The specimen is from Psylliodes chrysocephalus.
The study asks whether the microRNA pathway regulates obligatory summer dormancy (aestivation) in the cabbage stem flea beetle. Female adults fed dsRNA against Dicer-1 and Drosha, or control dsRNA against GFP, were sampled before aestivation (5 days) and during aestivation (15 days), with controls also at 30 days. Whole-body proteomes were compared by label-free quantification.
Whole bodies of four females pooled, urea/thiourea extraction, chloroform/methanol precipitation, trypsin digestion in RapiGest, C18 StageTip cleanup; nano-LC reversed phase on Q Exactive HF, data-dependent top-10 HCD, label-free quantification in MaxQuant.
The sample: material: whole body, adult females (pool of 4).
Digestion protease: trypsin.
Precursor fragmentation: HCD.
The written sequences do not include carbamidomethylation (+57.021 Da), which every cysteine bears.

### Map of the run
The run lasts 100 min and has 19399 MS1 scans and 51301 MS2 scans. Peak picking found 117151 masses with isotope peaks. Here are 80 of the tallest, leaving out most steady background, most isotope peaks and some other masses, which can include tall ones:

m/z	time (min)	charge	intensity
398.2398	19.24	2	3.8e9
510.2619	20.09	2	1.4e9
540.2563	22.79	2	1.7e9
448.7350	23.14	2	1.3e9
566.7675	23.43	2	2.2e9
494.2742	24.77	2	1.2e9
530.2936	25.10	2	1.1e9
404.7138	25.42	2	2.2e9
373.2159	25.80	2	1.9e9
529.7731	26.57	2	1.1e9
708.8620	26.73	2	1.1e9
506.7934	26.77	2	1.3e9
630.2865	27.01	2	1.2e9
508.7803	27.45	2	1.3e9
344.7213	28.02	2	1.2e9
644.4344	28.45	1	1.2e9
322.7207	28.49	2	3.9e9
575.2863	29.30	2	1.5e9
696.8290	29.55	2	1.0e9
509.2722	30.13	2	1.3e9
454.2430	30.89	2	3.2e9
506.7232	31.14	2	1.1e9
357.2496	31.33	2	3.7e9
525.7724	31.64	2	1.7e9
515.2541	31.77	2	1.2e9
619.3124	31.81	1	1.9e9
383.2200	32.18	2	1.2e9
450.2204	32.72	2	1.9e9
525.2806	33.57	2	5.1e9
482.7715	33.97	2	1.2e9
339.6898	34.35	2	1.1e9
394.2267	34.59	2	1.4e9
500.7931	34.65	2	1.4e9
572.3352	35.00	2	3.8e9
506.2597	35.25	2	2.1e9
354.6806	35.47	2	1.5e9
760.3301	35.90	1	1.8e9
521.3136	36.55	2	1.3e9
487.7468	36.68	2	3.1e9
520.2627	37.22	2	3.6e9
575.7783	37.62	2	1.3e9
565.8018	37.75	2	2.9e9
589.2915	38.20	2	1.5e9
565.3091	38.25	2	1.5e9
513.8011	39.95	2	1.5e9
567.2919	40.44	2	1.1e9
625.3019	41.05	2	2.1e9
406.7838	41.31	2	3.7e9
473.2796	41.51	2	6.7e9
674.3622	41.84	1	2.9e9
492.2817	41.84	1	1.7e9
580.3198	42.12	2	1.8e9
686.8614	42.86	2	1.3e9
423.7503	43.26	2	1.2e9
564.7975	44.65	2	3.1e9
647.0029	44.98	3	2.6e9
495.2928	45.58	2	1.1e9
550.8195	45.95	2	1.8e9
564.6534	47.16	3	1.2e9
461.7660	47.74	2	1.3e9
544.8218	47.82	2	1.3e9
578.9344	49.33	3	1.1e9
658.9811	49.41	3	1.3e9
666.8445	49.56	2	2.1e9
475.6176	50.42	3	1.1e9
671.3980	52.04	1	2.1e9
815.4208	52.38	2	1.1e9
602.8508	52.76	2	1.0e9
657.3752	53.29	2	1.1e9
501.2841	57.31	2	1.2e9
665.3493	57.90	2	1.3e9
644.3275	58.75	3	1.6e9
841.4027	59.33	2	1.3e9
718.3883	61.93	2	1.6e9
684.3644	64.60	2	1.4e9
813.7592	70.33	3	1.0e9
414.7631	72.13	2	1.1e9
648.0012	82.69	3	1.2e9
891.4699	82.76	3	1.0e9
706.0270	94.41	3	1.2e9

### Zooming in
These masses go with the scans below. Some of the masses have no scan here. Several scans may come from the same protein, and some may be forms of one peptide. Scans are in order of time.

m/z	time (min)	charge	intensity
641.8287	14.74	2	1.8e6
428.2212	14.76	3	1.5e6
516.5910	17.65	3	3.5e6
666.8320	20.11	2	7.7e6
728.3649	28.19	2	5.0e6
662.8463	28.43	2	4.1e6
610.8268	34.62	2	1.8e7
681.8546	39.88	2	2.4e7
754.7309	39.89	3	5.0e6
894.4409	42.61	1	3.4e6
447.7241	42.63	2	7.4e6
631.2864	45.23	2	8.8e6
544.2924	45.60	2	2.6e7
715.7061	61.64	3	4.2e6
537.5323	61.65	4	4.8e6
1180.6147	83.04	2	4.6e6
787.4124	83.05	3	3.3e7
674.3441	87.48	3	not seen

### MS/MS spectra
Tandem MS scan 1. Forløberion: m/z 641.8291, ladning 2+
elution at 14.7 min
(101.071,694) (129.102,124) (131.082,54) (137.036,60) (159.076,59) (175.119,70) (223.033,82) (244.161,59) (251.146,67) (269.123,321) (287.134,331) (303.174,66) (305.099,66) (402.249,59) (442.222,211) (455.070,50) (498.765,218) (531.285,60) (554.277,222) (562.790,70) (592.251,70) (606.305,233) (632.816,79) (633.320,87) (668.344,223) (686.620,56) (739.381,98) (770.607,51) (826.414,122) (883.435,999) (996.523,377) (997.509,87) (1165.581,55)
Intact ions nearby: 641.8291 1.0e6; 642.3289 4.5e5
Putative peptide: ASQLGSAHEVQR
How sure: 99%
Assigned peaks: 175.119 = y1; 303.174 = y2; 402.249 = y3; 531.285 = y4; 668.344 = y5; 739.381 = y6; 826.414 = y7; 883.435 = y8; 442.222 = y8^2; 996.523 = y9; 498.765 = y9^2; 562.790 = y10^2; 606.305 = y11^2; 159.076 = b2; 287.134 = b3; 554.277 = y10-17^2; 269.123 = b3-18; 131.082 = a2; 632.816 = precursor-18^2; 633.320 = precursor-17^2; 101.071 = imm. Q

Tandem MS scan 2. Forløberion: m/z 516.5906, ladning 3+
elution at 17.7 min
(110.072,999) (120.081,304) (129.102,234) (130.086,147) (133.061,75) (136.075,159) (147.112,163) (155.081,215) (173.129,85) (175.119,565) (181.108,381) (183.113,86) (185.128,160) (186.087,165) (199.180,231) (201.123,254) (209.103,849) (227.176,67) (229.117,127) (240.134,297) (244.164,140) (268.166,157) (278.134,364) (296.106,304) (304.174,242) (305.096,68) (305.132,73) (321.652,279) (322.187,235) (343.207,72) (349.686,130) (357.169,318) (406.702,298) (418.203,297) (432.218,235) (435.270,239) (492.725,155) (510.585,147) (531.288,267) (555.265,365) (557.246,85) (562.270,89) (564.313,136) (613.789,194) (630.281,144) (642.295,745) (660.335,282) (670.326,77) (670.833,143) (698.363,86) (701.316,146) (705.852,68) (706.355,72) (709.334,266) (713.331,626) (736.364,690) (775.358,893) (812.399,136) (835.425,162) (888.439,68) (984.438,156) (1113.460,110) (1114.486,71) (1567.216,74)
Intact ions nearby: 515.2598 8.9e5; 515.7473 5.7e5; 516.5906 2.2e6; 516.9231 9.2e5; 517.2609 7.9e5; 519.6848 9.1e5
Putative peptide: HALLEGDVASHQDR
How sure: 99%
Assigned peaks: 175.119 = y1; 418.203 = y3; 555.265 = y4; 278.134 = y4^2; 642.295 = y5; 321.652 = y5^2; 713.331 = y6; 357.169 = y6^2; 812.399 = y7; 406.702 = y7^2; 984.438 = y9; 492.725 = y9^2; 557.246 = y10^2; 613.789 = y11^2; 670.326 = y12^2; 705.852 = y13^2; 209.103 = b2; 322.187 = b3; 435.270 = b4; 564.313 = b5; 736.364 = b7; 835.425 = b8; 304.174 = b3-18; 181.108 = a2; 510.585 = precursor-18^3; 185.128 = AL internal; 199.180 = LL-28 internal; 227.176 = LL internal; 110.072 = imm. H; 706.355 = y13^2 isotope

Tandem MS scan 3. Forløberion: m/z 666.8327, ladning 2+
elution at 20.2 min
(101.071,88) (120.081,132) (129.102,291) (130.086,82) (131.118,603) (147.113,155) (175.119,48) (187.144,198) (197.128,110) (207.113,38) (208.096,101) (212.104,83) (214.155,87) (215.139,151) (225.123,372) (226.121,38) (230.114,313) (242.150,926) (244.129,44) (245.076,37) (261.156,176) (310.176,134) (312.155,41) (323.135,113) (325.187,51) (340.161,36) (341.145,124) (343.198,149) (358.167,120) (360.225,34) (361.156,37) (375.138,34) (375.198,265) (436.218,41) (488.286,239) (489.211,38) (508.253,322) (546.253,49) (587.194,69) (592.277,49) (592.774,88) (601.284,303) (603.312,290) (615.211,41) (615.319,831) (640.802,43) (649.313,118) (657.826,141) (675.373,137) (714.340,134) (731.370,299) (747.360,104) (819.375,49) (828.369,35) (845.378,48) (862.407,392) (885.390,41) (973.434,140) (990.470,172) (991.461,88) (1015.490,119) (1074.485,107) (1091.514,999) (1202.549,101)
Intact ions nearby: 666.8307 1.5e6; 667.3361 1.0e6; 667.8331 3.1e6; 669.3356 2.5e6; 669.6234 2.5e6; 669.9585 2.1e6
Putative peptide: IQTQMQDLNNK
How sure: 99%
Assigned peaks: 147.113 = y1; 261.156 = y2; 375.198 = y3; 488.286 = y4; 603.312 = y5; 731.370 = y6; 862.407 = y7; 990.470 = y8; 1091.514 = y9; 546.253 = y9^2; 242.150 = b2; 343.198 = b3; 845.378 = b7; 129.102 = y1-18; 130.086 = y1-17; 244.129 = y2-17; 358.167 = y3-17; 714.340 = y6-17; 973.434 = y8-17; 1074.485 = y9-17; 1202.549 = y10-17; 601.284 = y10-18^2; 225.123 = b2-17; 325.187 = b3-18; 828.369 = b7-17; 214.155 = a2; 657.826 = precursor-18^2; 212.104 = QT-18 internal; 230.114 = QT internal; 361.156 = TQM internal; 489.211 = QTQM internal; 101.071 = imm. Q

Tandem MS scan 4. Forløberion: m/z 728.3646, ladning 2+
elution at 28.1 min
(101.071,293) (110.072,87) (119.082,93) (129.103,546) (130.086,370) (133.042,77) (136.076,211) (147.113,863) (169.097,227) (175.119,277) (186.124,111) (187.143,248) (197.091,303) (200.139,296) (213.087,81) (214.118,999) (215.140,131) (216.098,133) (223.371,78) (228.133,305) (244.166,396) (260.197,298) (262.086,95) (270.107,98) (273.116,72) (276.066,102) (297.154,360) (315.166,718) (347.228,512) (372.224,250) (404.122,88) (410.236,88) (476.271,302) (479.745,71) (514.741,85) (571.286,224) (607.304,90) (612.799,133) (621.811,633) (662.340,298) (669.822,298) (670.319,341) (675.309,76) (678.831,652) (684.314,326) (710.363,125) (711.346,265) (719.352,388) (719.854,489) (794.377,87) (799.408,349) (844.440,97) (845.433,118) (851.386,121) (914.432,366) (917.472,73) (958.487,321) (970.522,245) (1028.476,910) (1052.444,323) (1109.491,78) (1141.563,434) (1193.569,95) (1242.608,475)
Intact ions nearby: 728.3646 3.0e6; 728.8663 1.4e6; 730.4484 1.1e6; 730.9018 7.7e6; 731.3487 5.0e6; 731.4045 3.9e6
Putative peptide: VNTLNDHWESLK
How sure: 99%
Assigned peaks: 147.113 = y1; 260.197 = y2; 347.228 = y3; 476.271 = y4; 799.408 = y6; 914.432 = y7; 1028.476 = y8; 514.741 = y8^2; 1141.563 = y9; 571.286 = y9^2; 1242.608 = y10; 621.811 = y10^2; 678.831 = y11^2; 214.118 = b2; 315.166 = b3; 794.377 = b7; 1109.491 = b9; 129.103 = y1-18; 130.086 = y1-17; 612.799 = y10-18^2; 669.822 = y11-18^2; 670.319 = y11-17^2; 197.091 = b2-17; 297.154 = b3-18; 410.236 = b4-18; 186.124 = a2; 719.352 = precursor-18^2; 719.854 = precursor-17^2; 187.143 = TL-28 internal; 200.139 = LN-28 internal; 215.140 = TL internal; 216.098 = NT internal; 228.133 = LN internal; 110.072 = imm. H

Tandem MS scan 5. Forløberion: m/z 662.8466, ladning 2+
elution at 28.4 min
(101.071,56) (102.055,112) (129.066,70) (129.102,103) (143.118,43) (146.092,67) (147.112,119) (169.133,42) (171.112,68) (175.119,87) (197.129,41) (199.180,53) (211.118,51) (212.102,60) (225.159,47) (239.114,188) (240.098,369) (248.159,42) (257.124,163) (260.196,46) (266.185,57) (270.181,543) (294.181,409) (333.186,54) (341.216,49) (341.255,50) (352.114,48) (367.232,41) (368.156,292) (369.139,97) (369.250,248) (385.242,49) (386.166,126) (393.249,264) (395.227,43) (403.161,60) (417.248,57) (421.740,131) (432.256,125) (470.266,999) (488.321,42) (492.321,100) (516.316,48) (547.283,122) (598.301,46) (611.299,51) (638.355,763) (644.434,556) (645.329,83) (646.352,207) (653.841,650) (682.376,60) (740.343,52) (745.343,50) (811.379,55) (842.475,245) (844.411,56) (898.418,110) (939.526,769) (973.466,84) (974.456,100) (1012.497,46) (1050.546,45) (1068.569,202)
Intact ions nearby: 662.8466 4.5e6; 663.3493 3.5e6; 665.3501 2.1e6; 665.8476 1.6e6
Putative peptide: QQEPPVVDVTGR
How sure: 99%
Assigned peaks: 175.119 = y1; 333.186 = y3; 432.256 = y4; 547.283 = y5; 646.352 = y6; 842.475 = y8; 421.740 = y8^2; 939.526 = y9; 470.266 = y9^2; 1068.569 = y10; 257.124 = b2; 386.166 = b3; 239.114 = b2-18; 240.098 = b2-17; 368.156 = b3-18; 369.139 = b3-17; 101.071 = a1; 653.841 = precursor-18^2; 169.133 = PV-28 internal; 197.129 = PV internal; 294.181 = PPV internal; 393.249 = PPVV internal; 102.055 = imm. E

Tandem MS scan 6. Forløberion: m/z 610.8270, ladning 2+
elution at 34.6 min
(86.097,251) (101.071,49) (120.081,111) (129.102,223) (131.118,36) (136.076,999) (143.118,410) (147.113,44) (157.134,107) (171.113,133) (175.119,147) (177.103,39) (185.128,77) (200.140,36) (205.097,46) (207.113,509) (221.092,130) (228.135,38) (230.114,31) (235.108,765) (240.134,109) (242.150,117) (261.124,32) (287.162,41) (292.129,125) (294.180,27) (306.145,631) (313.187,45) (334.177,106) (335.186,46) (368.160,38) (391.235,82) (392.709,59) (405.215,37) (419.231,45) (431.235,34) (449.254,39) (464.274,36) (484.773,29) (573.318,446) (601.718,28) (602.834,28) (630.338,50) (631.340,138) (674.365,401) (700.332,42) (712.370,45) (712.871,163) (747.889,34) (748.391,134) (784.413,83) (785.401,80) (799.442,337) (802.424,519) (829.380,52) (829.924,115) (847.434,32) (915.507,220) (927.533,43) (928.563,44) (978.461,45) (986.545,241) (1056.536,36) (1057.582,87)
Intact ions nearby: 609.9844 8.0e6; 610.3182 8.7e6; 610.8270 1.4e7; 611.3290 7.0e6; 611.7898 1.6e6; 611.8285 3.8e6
Putative peptide: YAALQTPMAVR
How sure: 99%
Assigned peaks: 175.119 = y1; 573.318 = y5; 287.162 = y5^2; 674.365 = y6; 802.424 = y7; 915.507 = y8; 986.545 = y9; 1057.582 = y10; 235.108 = b2; 306.145 = b3; 419.231 = b4; 784.413 = y7-18; 785.401 = y7-17; 392.709 = y7-18^2; 449.254 = y8-18^2; 484.773 = y9-18^2; 207.113 = a2; 391.235 = a4; 157.134 = AL-28 internal; 185.128 = AL internal; 230.114 = QT internal; 242.150 = LQ internal; 313.187 = ALQ internal; 86.097 = imm. L/I; 101.071 = imm. Q; 136.076 = imm. Y
Probably mixed in: GIYAYGFEKPSAIQQR, 3+, precursor 609.98. Ions: 171.113 = b2; 334.177 = b3; 405.215 = b4; 431.235 = y3; 799.442 = y7; 927.533 = y8

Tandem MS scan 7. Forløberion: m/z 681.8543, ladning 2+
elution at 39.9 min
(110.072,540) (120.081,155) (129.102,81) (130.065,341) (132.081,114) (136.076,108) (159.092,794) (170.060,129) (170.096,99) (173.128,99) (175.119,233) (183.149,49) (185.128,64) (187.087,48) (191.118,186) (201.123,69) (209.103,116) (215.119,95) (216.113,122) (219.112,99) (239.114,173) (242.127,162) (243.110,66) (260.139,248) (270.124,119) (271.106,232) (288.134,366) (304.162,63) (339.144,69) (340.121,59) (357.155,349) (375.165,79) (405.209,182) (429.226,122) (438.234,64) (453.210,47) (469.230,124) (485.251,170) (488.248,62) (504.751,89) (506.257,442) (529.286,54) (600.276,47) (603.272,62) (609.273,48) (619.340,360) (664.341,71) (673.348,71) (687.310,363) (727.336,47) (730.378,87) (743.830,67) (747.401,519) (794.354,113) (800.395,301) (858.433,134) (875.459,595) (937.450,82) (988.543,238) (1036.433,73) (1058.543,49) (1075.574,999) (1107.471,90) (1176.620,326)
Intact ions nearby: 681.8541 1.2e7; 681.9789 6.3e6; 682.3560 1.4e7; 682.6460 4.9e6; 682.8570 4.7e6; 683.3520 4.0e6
Putative peptide: WTSLQQLTTER
How sure: 99%
Assigned peaks: 175.119 = y1; 304.162 = y2; 405.209 = y3; 506.257 = y4; 619.340 = y5; 747.401 = y6; 875.459 = y7; 438.234 = y7^2; 988.543 = y8; 1075.574 = y9; 1176.620 = y10; 288.134 = b2; 375.165 = b3; 488.248 = b4; 730.378 = y6-17; 858.433 = y7-17; 429.226 = y7-18^2; 1058.543 = y9-17; 529.286 = y9-18^2; 270.124 = b2-18; 357.155 = b3-18; 727.336 = b6-17; 260.139 = a2; 173.128 = SL-28 internal; 201.123 = SL internal; 159.092 = imm. W
Probably mixed in: AFTHTAEYDAHISDYFR, 3+, precursor 681.98. Ions: 219.112 = b2; 485.251 = y3; 600.276 = y4; 687.310 = y5; 800.395 = y6; 937.450 = y7; 1036.433 = b9; 1107.471 = b10

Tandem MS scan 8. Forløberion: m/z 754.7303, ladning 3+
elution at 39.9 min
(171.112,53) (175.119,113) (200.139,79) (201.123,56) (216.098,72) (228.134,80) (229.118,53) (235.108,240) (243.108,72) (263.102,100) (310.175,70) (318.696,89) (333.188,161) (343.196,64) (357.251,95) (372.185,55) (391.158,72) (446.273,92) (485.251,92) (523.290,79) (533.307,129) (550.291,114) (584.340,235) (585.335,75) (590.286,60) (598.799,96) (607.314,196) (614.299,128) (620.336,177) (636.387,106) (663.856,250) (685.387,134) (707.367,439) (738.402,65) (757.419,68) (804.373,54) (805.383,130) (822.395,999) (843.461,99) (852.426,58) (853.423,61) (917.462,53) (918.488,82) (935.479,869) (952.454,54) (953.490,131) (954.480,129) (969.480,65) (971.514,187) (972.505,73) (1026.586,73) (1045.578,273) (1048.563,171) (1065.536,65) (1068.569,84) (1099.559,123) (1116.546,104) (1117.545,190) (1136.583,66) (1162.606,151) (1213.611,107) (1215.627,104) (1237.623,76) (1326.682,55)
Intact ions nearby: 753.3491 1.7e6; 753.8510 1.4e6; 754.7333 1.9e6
Putative peptide: KVDAGLTASQQNLLDSSSISAR isolated at M+1
How sure: 99%
Assigned peaks: 175.119 = y1; 333.188 = y3; 446.273 = y4; 533.307 = y5; 620.336 = y6; 707.367 = y7; 822.395 = y8; 935.479 = y9; 1048.563 = y10; 1162.606 = y11; 343.196 = b3; 584.340 = b6; 685.387 = b7; 843.461 = b9; 971.514 = b10; 550.291 = b11^2; 1213.611 = b12; 607.314 = b12^2; 663.856 = b13^2; 917.462 = y9-18; 954.480 = b10-17; 598.799 = b12-17^2; 171.112 = GL internal; 200.139 = NL-28 internal; 201.123 = SI internal; 216.098 = SQ internal; 228.134 = NL internal; 229.118 = LD internal; 243.108 = QN internal

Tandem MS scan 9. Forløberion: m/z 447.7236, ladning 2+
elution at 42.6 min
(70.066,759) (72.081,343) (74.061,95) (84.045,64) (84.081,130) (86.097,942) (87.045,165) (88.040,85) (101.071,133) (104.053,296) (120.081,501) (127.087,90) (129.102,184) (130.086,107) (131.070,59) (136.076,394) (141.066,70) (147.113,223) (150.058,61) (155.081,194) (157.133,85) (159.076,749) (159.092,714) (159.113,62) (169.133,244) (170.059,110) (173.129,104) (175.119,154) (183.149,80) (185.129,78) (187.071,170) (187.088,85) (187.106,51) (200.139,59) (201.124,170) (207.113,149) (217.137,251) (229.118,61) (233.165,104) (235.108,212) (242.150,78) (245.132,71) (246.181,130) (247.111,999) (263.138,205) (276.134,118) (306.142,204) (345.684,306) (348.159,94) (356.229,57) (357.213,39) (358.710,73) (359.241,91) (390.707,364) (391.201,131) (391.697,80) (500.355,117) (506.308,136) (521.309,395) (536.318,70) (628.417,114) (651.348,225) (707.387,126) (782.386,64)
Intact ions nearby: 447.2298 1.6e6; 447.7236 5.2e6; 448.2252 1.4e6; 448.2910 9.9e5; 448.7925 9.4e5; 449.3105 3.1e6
Relative to scan 6, the neutral mass is about 326.21 Da lighter. Recurring here: scan 6's b2 and b3. Moved by the same mass: that scan's y5 to 247.111 (y2 here), y6 to 348.159 (y3 here).
Putative peptide: YAALQTPM
How sure: 95%
Assigned peaks: 150.058 = y1; 247.111 = y2; 348.159 = y3; 235.108 = b2; 306.142 = b3; 207.113 = a2; 70.066 = imm. P; 74.061 = imm. T; 84.045 = imm. Q-17; 86.097 = imm. L/I; 101.071 = imm. Q; 104.053 = imm. M; 136.076 = imm. Y

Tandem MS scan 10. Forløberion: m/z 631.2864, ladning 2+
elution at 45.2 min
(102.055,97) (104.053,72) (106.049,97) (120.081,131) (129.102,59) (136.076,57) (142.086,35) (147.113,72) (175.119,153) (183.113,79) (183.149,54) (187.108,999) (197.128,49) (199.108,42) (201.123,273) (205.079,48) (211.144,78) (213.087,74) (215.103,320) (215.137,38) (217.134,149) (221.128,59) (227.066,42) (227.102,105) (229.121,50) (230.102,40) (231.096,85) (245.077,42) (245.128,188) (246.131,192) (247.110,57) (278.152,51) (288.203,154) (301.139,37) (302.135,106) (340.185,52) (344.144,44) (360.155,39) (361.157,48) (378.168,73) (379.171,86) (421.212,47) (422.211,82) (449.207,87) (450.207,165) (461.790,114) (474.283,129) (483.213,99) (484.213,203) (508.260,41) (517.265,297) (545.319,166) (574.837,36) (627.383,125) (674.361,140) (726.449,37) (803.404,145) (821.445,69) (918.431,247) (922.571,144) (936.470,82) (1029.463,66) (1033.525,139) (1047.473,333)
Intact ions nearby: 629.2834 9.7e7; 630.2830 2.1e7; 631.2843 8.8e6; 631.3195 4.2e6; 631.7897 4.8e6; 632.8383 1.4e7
Putative peptide: DVEDEEAWIR
How sure: 99%
Assigned peaks: 175.119 = y1; 288.203 = y2; 474.283 = y3; 545.319 = y4; 674.361 = y5; 803.404 = y6; 918.431 = y7; 1047.473 = y8; 215.103 = b2; 344.144 = b3; 1029.463 = y8-18; 187.108 = a2; 102.055 = imm. E

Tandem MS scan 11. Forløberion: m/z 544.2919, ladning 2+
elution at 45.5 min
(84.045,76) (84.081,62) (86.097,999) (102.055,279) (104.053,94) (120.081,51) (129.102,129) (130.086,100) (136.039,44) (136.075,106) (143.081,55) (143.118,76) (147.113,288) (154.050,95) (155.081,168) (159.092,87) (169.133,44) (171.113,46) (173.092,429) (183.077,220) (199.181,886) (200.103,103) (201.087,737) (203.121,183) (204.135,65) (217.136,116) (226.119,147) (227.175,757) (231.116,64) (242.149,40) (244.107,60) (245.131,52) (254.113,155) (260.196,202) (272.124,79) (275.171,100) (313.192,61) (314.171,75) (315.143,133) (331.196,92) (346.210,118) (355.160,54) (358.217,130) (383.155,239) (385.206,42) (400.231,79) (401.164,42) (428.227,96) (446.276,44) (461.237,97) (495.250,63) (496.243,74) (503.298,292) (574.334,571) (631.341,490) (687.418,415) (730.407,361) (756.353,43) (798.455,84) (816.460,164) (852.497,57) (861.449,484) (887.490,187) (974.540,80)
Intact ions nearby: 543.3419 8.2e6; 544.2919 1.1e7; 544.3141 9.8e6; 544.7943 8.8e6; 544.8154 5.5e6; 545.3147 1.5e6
Putative peptide: EAAELAGWIK
How sure: 99%
Assigned peaks: 147.113 = y1; 260.196 = y2; 446.276 = y3; 503.298 = y4; 574.334 = y5; 687.418 = y6; 816.460 = y7; 887.490 = y8; 201.087 = b2; 272.124 = b3; 401.164 = b4; 129.102 = y1-18; 130.086 = y1-17; 798.455 = y7-18; 183.077 = b2-18; 254.113 = b3-18; 383.155 = b4-18; 496.243 = b5-18; 102.055 = a1; 173.092 = a2; 143.081 = AA internal; 242.149 = LAG internal; 244.107 = GW internal; 314.171 = AEL internal; 315.143 = AGW internal; 385.206 = AAEL internal; 428.227 = LAGW internal; 84.045 = imm. E-18; 84.081 = imm. K-17; 86.097 = imm. L/I; 159.092 = imm. W

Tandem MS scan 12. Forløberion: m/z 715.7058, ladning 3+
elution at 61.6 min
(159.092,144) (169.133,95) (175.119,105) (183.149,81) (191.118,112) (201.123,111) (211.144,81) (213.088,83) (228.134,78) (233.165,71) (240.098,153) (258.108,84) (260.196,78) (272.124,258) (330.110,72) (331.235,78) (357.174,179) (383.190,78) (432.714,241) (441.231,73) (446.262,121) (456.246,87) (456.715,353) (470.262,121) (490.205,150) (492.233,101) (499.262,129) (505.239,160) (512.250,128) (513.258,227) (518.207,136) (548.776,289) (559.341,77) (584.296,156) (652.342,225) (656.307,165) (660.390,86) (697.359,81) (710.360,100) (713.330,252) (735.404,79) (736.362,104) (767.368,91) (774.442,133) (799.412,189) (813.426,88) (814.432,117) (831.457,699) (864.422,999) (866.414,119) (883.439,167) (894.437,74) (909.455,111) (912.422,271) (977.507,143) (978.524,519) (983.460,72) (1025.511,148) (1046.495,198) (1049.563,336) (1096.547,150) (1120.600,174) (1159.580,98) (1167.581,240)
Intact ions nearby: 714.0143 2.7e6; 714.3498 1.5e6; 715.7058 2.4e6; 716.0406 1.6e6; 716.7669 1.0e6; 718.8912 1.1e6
Putative peptide: KHEALMSDLAAFGNTIDALK
How sure: 99%
Assigned peaks: 260.196 = y2; 331.235 = y3; 446.262 = y4; 559.341 = y5; 660.390 = y6; 774.442 = y7; 831.457 = y8; 978.524 = y9; 1049.563 = y10; 1120.600 = y11; 710.360 = b6; 912.422 = b8; 456.715 = b8^2; 1025.511 = b9; 513.258 = b9^2; 1096.547 = b10; 548.776 = b10^2; 1167.581 = b11; 584.296 = b11^2; 814.432 = y8-17
Probably mixed in: DGVIYFSMGSNLK, 2+, precursor 715.85. Ions: 272.124 = b3; 736.362 = y7; 883.439 = y8; 1046.495 = y9; 1159.580 = y10

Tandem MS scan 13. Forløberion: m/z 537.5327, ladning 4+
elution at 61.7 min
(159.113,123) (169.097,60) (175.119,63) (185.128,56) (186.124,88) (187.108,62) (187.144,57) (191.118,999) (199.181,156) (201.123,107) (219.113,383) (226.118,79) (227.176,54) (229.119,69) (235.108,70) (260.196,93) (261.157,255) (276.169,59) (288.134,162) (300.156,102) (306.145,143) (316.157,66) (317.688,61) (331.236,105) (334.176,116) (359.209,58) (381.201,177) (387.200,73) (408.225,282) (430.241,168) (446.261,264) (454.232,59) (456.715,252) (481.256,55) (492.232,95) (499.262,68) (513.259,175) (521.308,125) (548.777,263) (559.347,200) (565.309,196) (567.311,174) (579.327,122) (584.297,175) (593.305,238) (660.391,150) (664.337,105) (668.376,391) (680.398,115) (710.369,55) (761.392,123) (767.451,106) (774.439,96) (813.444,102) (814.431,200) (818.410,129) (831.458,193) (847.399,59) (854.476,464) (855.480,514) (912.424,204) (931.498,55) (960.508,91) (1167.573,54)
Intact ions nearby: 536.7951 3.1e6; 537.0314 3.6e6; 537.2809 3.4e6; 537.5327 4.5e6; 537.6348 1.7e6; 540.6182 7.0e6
Putative peptide: KHEALMSDLAAFGNTIDALK isolated at M+2
How sure: 99%
Assigned peaks: 260.196 = y2; 331.236 = y3; 446.261 = y4; 559.347 = y5; 660.391 = y6; 774.439 = y7; 831.458 = y8; 579.327 = b5; 710.369 = b6; 912.424 = b8; 456.715 = b8^2; 513.259 = b9^2; 548.777 = b10^2; 1167.573 = b11; 584.297 = b11^2; 813.444 = y8-18; 814.431 = y8-17; 960.508 = y9-18; 481.256 = y9-17^2; 300.156 = DLA internal

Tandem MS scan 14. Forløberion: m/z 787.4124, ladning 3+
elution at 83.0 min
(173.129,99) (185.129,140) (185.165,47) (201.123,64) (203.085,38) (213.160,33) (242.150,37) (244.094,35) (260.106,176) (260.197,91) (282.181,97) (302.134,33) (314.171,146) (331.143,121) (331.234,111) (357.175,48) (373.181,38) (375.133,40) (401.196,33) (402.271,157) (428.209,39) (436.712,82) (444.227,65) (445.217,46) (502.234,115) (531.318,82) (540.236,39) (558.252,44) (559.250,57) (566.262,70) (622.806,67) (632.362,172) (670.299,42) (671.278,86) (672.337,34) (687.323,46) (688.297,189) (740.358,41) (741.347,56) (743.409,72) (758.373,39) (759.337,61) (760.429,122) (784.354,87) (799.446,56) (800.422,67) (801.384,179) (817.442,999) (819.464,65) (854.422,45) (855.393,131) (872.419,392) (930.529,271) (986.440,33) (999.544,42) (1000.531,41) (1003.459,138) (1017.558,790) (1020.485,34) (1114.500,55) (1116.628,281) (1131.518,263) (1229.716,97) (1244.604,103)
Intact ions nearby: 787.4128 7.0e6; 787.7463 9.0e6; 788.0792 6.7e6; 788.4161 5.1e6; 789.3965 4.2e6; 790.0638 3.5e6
Putative peptide: LAEMNEIAMQLVSLGQTEAALK
How sure: 99%
Assigned peaks: 260.197 = y2; 331.234 = y3; 402.271 = y4; 531.318 = y5; 632.362 = y6; 817.442 = y8; 930.529 = y9; 1017.558 = y10; 1116.628 = y11; 1229.716 = y12; 185.129 = b2; 314.171 = b3; 445.217 = b4; 559.250 = b5; 688.297 = b6; 801.384 = b7; 872.419 = b8; 1003.459 = b9; 1131.518 = b10; 1244.604 = b11; 800.422 = y8-17; 999.544 = y10-18; 1000.531 = y10-17; 671.278 = b6-17; 784.354 = b7-17; 855.393 = b8-17; 986.440 = b9-17; 1114.500 = b10-17; 173.129 = SL-28 internal; 185.165 = LV-28 internal; 201.123 = SL internal; 203.085 = AM internal; 213.160 = LV internal; 242.150 = QL internal; 244.094 = NE internal; 260.106 = MQ internal; 302.134 = TEA internal; 331.143 = AMQ internal; 357.175 = NEI internal; 375.133 = EMN internal; 444.227 = IAMQ internal

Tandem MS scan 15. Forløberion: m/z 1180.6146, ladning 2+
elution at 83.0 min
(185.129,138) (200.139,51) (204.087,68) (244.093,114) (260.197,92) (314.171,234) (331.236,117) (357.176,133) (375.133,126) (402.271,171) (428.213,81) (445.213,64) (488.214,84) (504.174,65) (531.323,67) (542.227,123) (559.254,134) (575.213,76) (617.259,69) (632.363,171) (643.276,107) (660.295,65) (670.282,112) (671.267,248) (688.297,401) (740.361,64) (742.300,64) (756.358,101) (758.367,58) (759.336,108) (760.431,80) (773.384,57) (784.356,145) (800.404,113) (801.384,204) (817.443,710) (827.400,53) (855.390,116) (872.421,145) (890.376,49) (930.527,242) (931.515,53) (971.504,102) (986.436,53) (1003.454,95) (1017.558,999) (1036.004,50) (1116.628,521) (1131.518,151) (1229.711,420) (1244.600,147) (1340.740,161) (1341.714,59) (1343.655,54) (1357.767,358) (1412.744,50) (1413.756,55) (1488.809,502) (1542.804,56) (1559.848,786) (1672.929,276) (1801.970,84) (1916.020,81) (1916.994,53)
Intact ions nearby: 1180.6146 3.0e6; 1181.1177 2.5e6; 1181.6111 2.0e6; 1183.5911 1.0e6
Same neutral mass as scan 14, in a different charge state and at about the same time. Shared peaks include scan 14's y3, y4, y6, y8, y9, y10, y11 and y12.
Putative peptide: LAEMNEIAMQLVSLGQTEAALK
How sure: 99%
Assigned peaks: 260.197 = y2; 331.236 = y3; 402.271 = y4; 632.363 = y6; 817.443 = y8; 930.527 = y9; 1017.558 = y10; 1116.628 = y11; 1229.711 = y12; 1357.767 = y13; 1488.809 = y14; 1559.848 = y15; 1672.929 = y16; 1801.970 = y17; 1916.020 = y18; 185.129 = b2; 314.171 = b3; 445.213 = b4; 559.254 = b5; 688.297 = b6; 801.384 = b7; 872.421 = b8; 1003.454 = b9; 1131.518 = b10; 1244.600 = b11; 1340.740 = y13-17; 542.227 = b5-17; 670.282 = b6-18; 671.267 = b6-17; 784.356 = b7-17; 855.390 = b8-17; 986.436 = b9-17; 773.384 = a7; 244.093 = NE internal; 357.176 = NEI internal; 375.133 = EMN internal; 428.213 = NEIA internal; 488.214 = MNEI internal; 504.174 = EMNE internal

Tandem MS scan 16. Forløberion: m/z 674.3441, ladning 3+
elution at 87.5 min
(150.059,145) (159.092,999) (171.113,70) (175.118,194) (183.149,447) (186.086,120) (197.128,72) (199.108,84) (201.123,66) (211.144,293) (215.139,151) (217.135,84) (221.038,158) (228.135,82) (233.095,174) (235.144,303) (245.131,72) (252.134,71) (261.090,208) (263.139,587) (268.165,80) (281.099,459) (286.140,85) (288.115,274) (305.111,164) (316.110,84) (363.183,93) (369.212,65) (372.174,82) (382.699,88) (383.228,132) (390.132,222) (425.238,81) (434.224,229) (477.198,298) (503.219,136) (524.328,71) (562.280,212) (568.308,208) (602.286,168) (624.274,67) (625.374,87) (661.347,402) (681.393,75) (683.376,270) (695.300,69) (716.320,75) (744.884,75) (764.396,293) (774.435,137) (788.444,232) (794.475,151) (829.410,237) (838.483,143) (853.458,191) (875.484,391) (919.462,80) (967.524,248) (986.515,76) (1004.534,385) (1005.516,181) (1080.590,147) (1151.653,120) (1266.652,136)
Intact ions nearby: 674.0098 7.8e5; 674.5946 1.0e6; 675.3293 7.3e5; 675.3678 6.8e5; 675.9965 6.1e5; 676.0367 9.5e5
Putative peptide: MEEIVNLWETLVQATDK isolated at M+2
How sure: 99%
Assigned peaks: 363.183 = y3; 434.224 = y4; 562.280 = y5; 661.347 = y6; 774.435 = y7; 875.484 = y8; 1004.534 = y9; 261.090 = b2; 390.132 = b3; 503.219 = b4; 602.286 = b5; 716.320 = b6; 829.410 = b7; 986.515 = y9-18; 233.095 = a2; 372.174 = EEI internal; 159.092 = imm. W

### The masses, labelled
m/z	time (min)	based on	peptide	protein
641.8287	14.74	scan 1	ASQLGSAHEVQR	Spectrin alpha chain (A0A9P0G8J2)
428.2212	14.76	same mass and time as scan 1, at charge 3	ASQLGSAHEVQR	Spectrin alpha chain (A0A9P0G8J2)
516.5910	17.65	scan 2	HALLEGDVASHQDR	Spectrin alpha chain (A0A9P0G8J2)
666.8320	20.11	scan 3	IQTQMQDLNNK	Spectrin alpha chain (A0A9P0G8J2)
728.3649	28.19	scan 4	VNTLNDHWESLK	Spectrin alpha chain (A0A9P0G8J2)
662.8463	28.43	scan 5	QQEPPVVDVTGR	Spectrin alpha chain (A0A9P0G8J2)
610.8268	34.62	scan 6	YAALQTPMAVR	Spectrin alpha chain (A0A9P0G8J2)
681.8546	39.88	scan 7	WTSLQQLTTER	Spectrin alpha chain (A0A9P0G8J2)
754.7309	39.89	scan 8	KVDAGLTASQQNLLDSSSISAR isolated at M+1	Spectrin alpha chain (A0A9P0G8J2)
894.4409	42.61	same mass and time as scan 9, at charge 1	YAALQTPM	Spectrin alpha chain (A0A9P0G8J2)
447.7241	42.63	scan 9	YAALQTPM	Spectrin alpha chain (A0A9P0G8J2)
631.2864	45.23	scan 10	DVEDEEAWIR	Spectrin alpha chain (A0A9P0G8J2)
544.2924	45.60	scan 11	EAAELAGWIK	Spectrin alpha chain (A0A9P0G8J2)
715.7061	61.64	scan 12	KHEALMSDLAAFGNTIDALK	Spectrin alpha chain (A0A9P0G8J2)
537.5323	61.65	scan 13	KHEALMSDLAAFGNTIDALK isolated at M+2	Spectrin alpha chain (A0A9P0G8J2)
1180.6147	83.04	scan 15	LAEMNEIAMQLVSLGQTEAALK	Spectrin alpha chain (A0A9P0G8J2)
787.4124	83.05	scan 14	LAEMNEIAMQLVSLGQTEAALK	Spectrin alpha chain (A0A9P0G8J2)
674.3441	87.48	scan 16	MEEIVNLWETLVQATDK isolated at M+2	Spectrin alpha chain (A0A9P0G8J2)

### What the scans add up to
- Scans 1, 2, 3, 4, 5, 6, 7, 8, 9, 10, 11, 12, 13, 14, 15 and 16: 14 peptides of Spectrin alpha chain (PSYICH_LOCUS6512, A0A9P0G8J2). These scans cover residues 657-673, 724-737, 770-780, 796-805, 869-880, 935-954, 962-973, 1027-1048, 1082-1091 and 1130-1185 of its 2415 residues.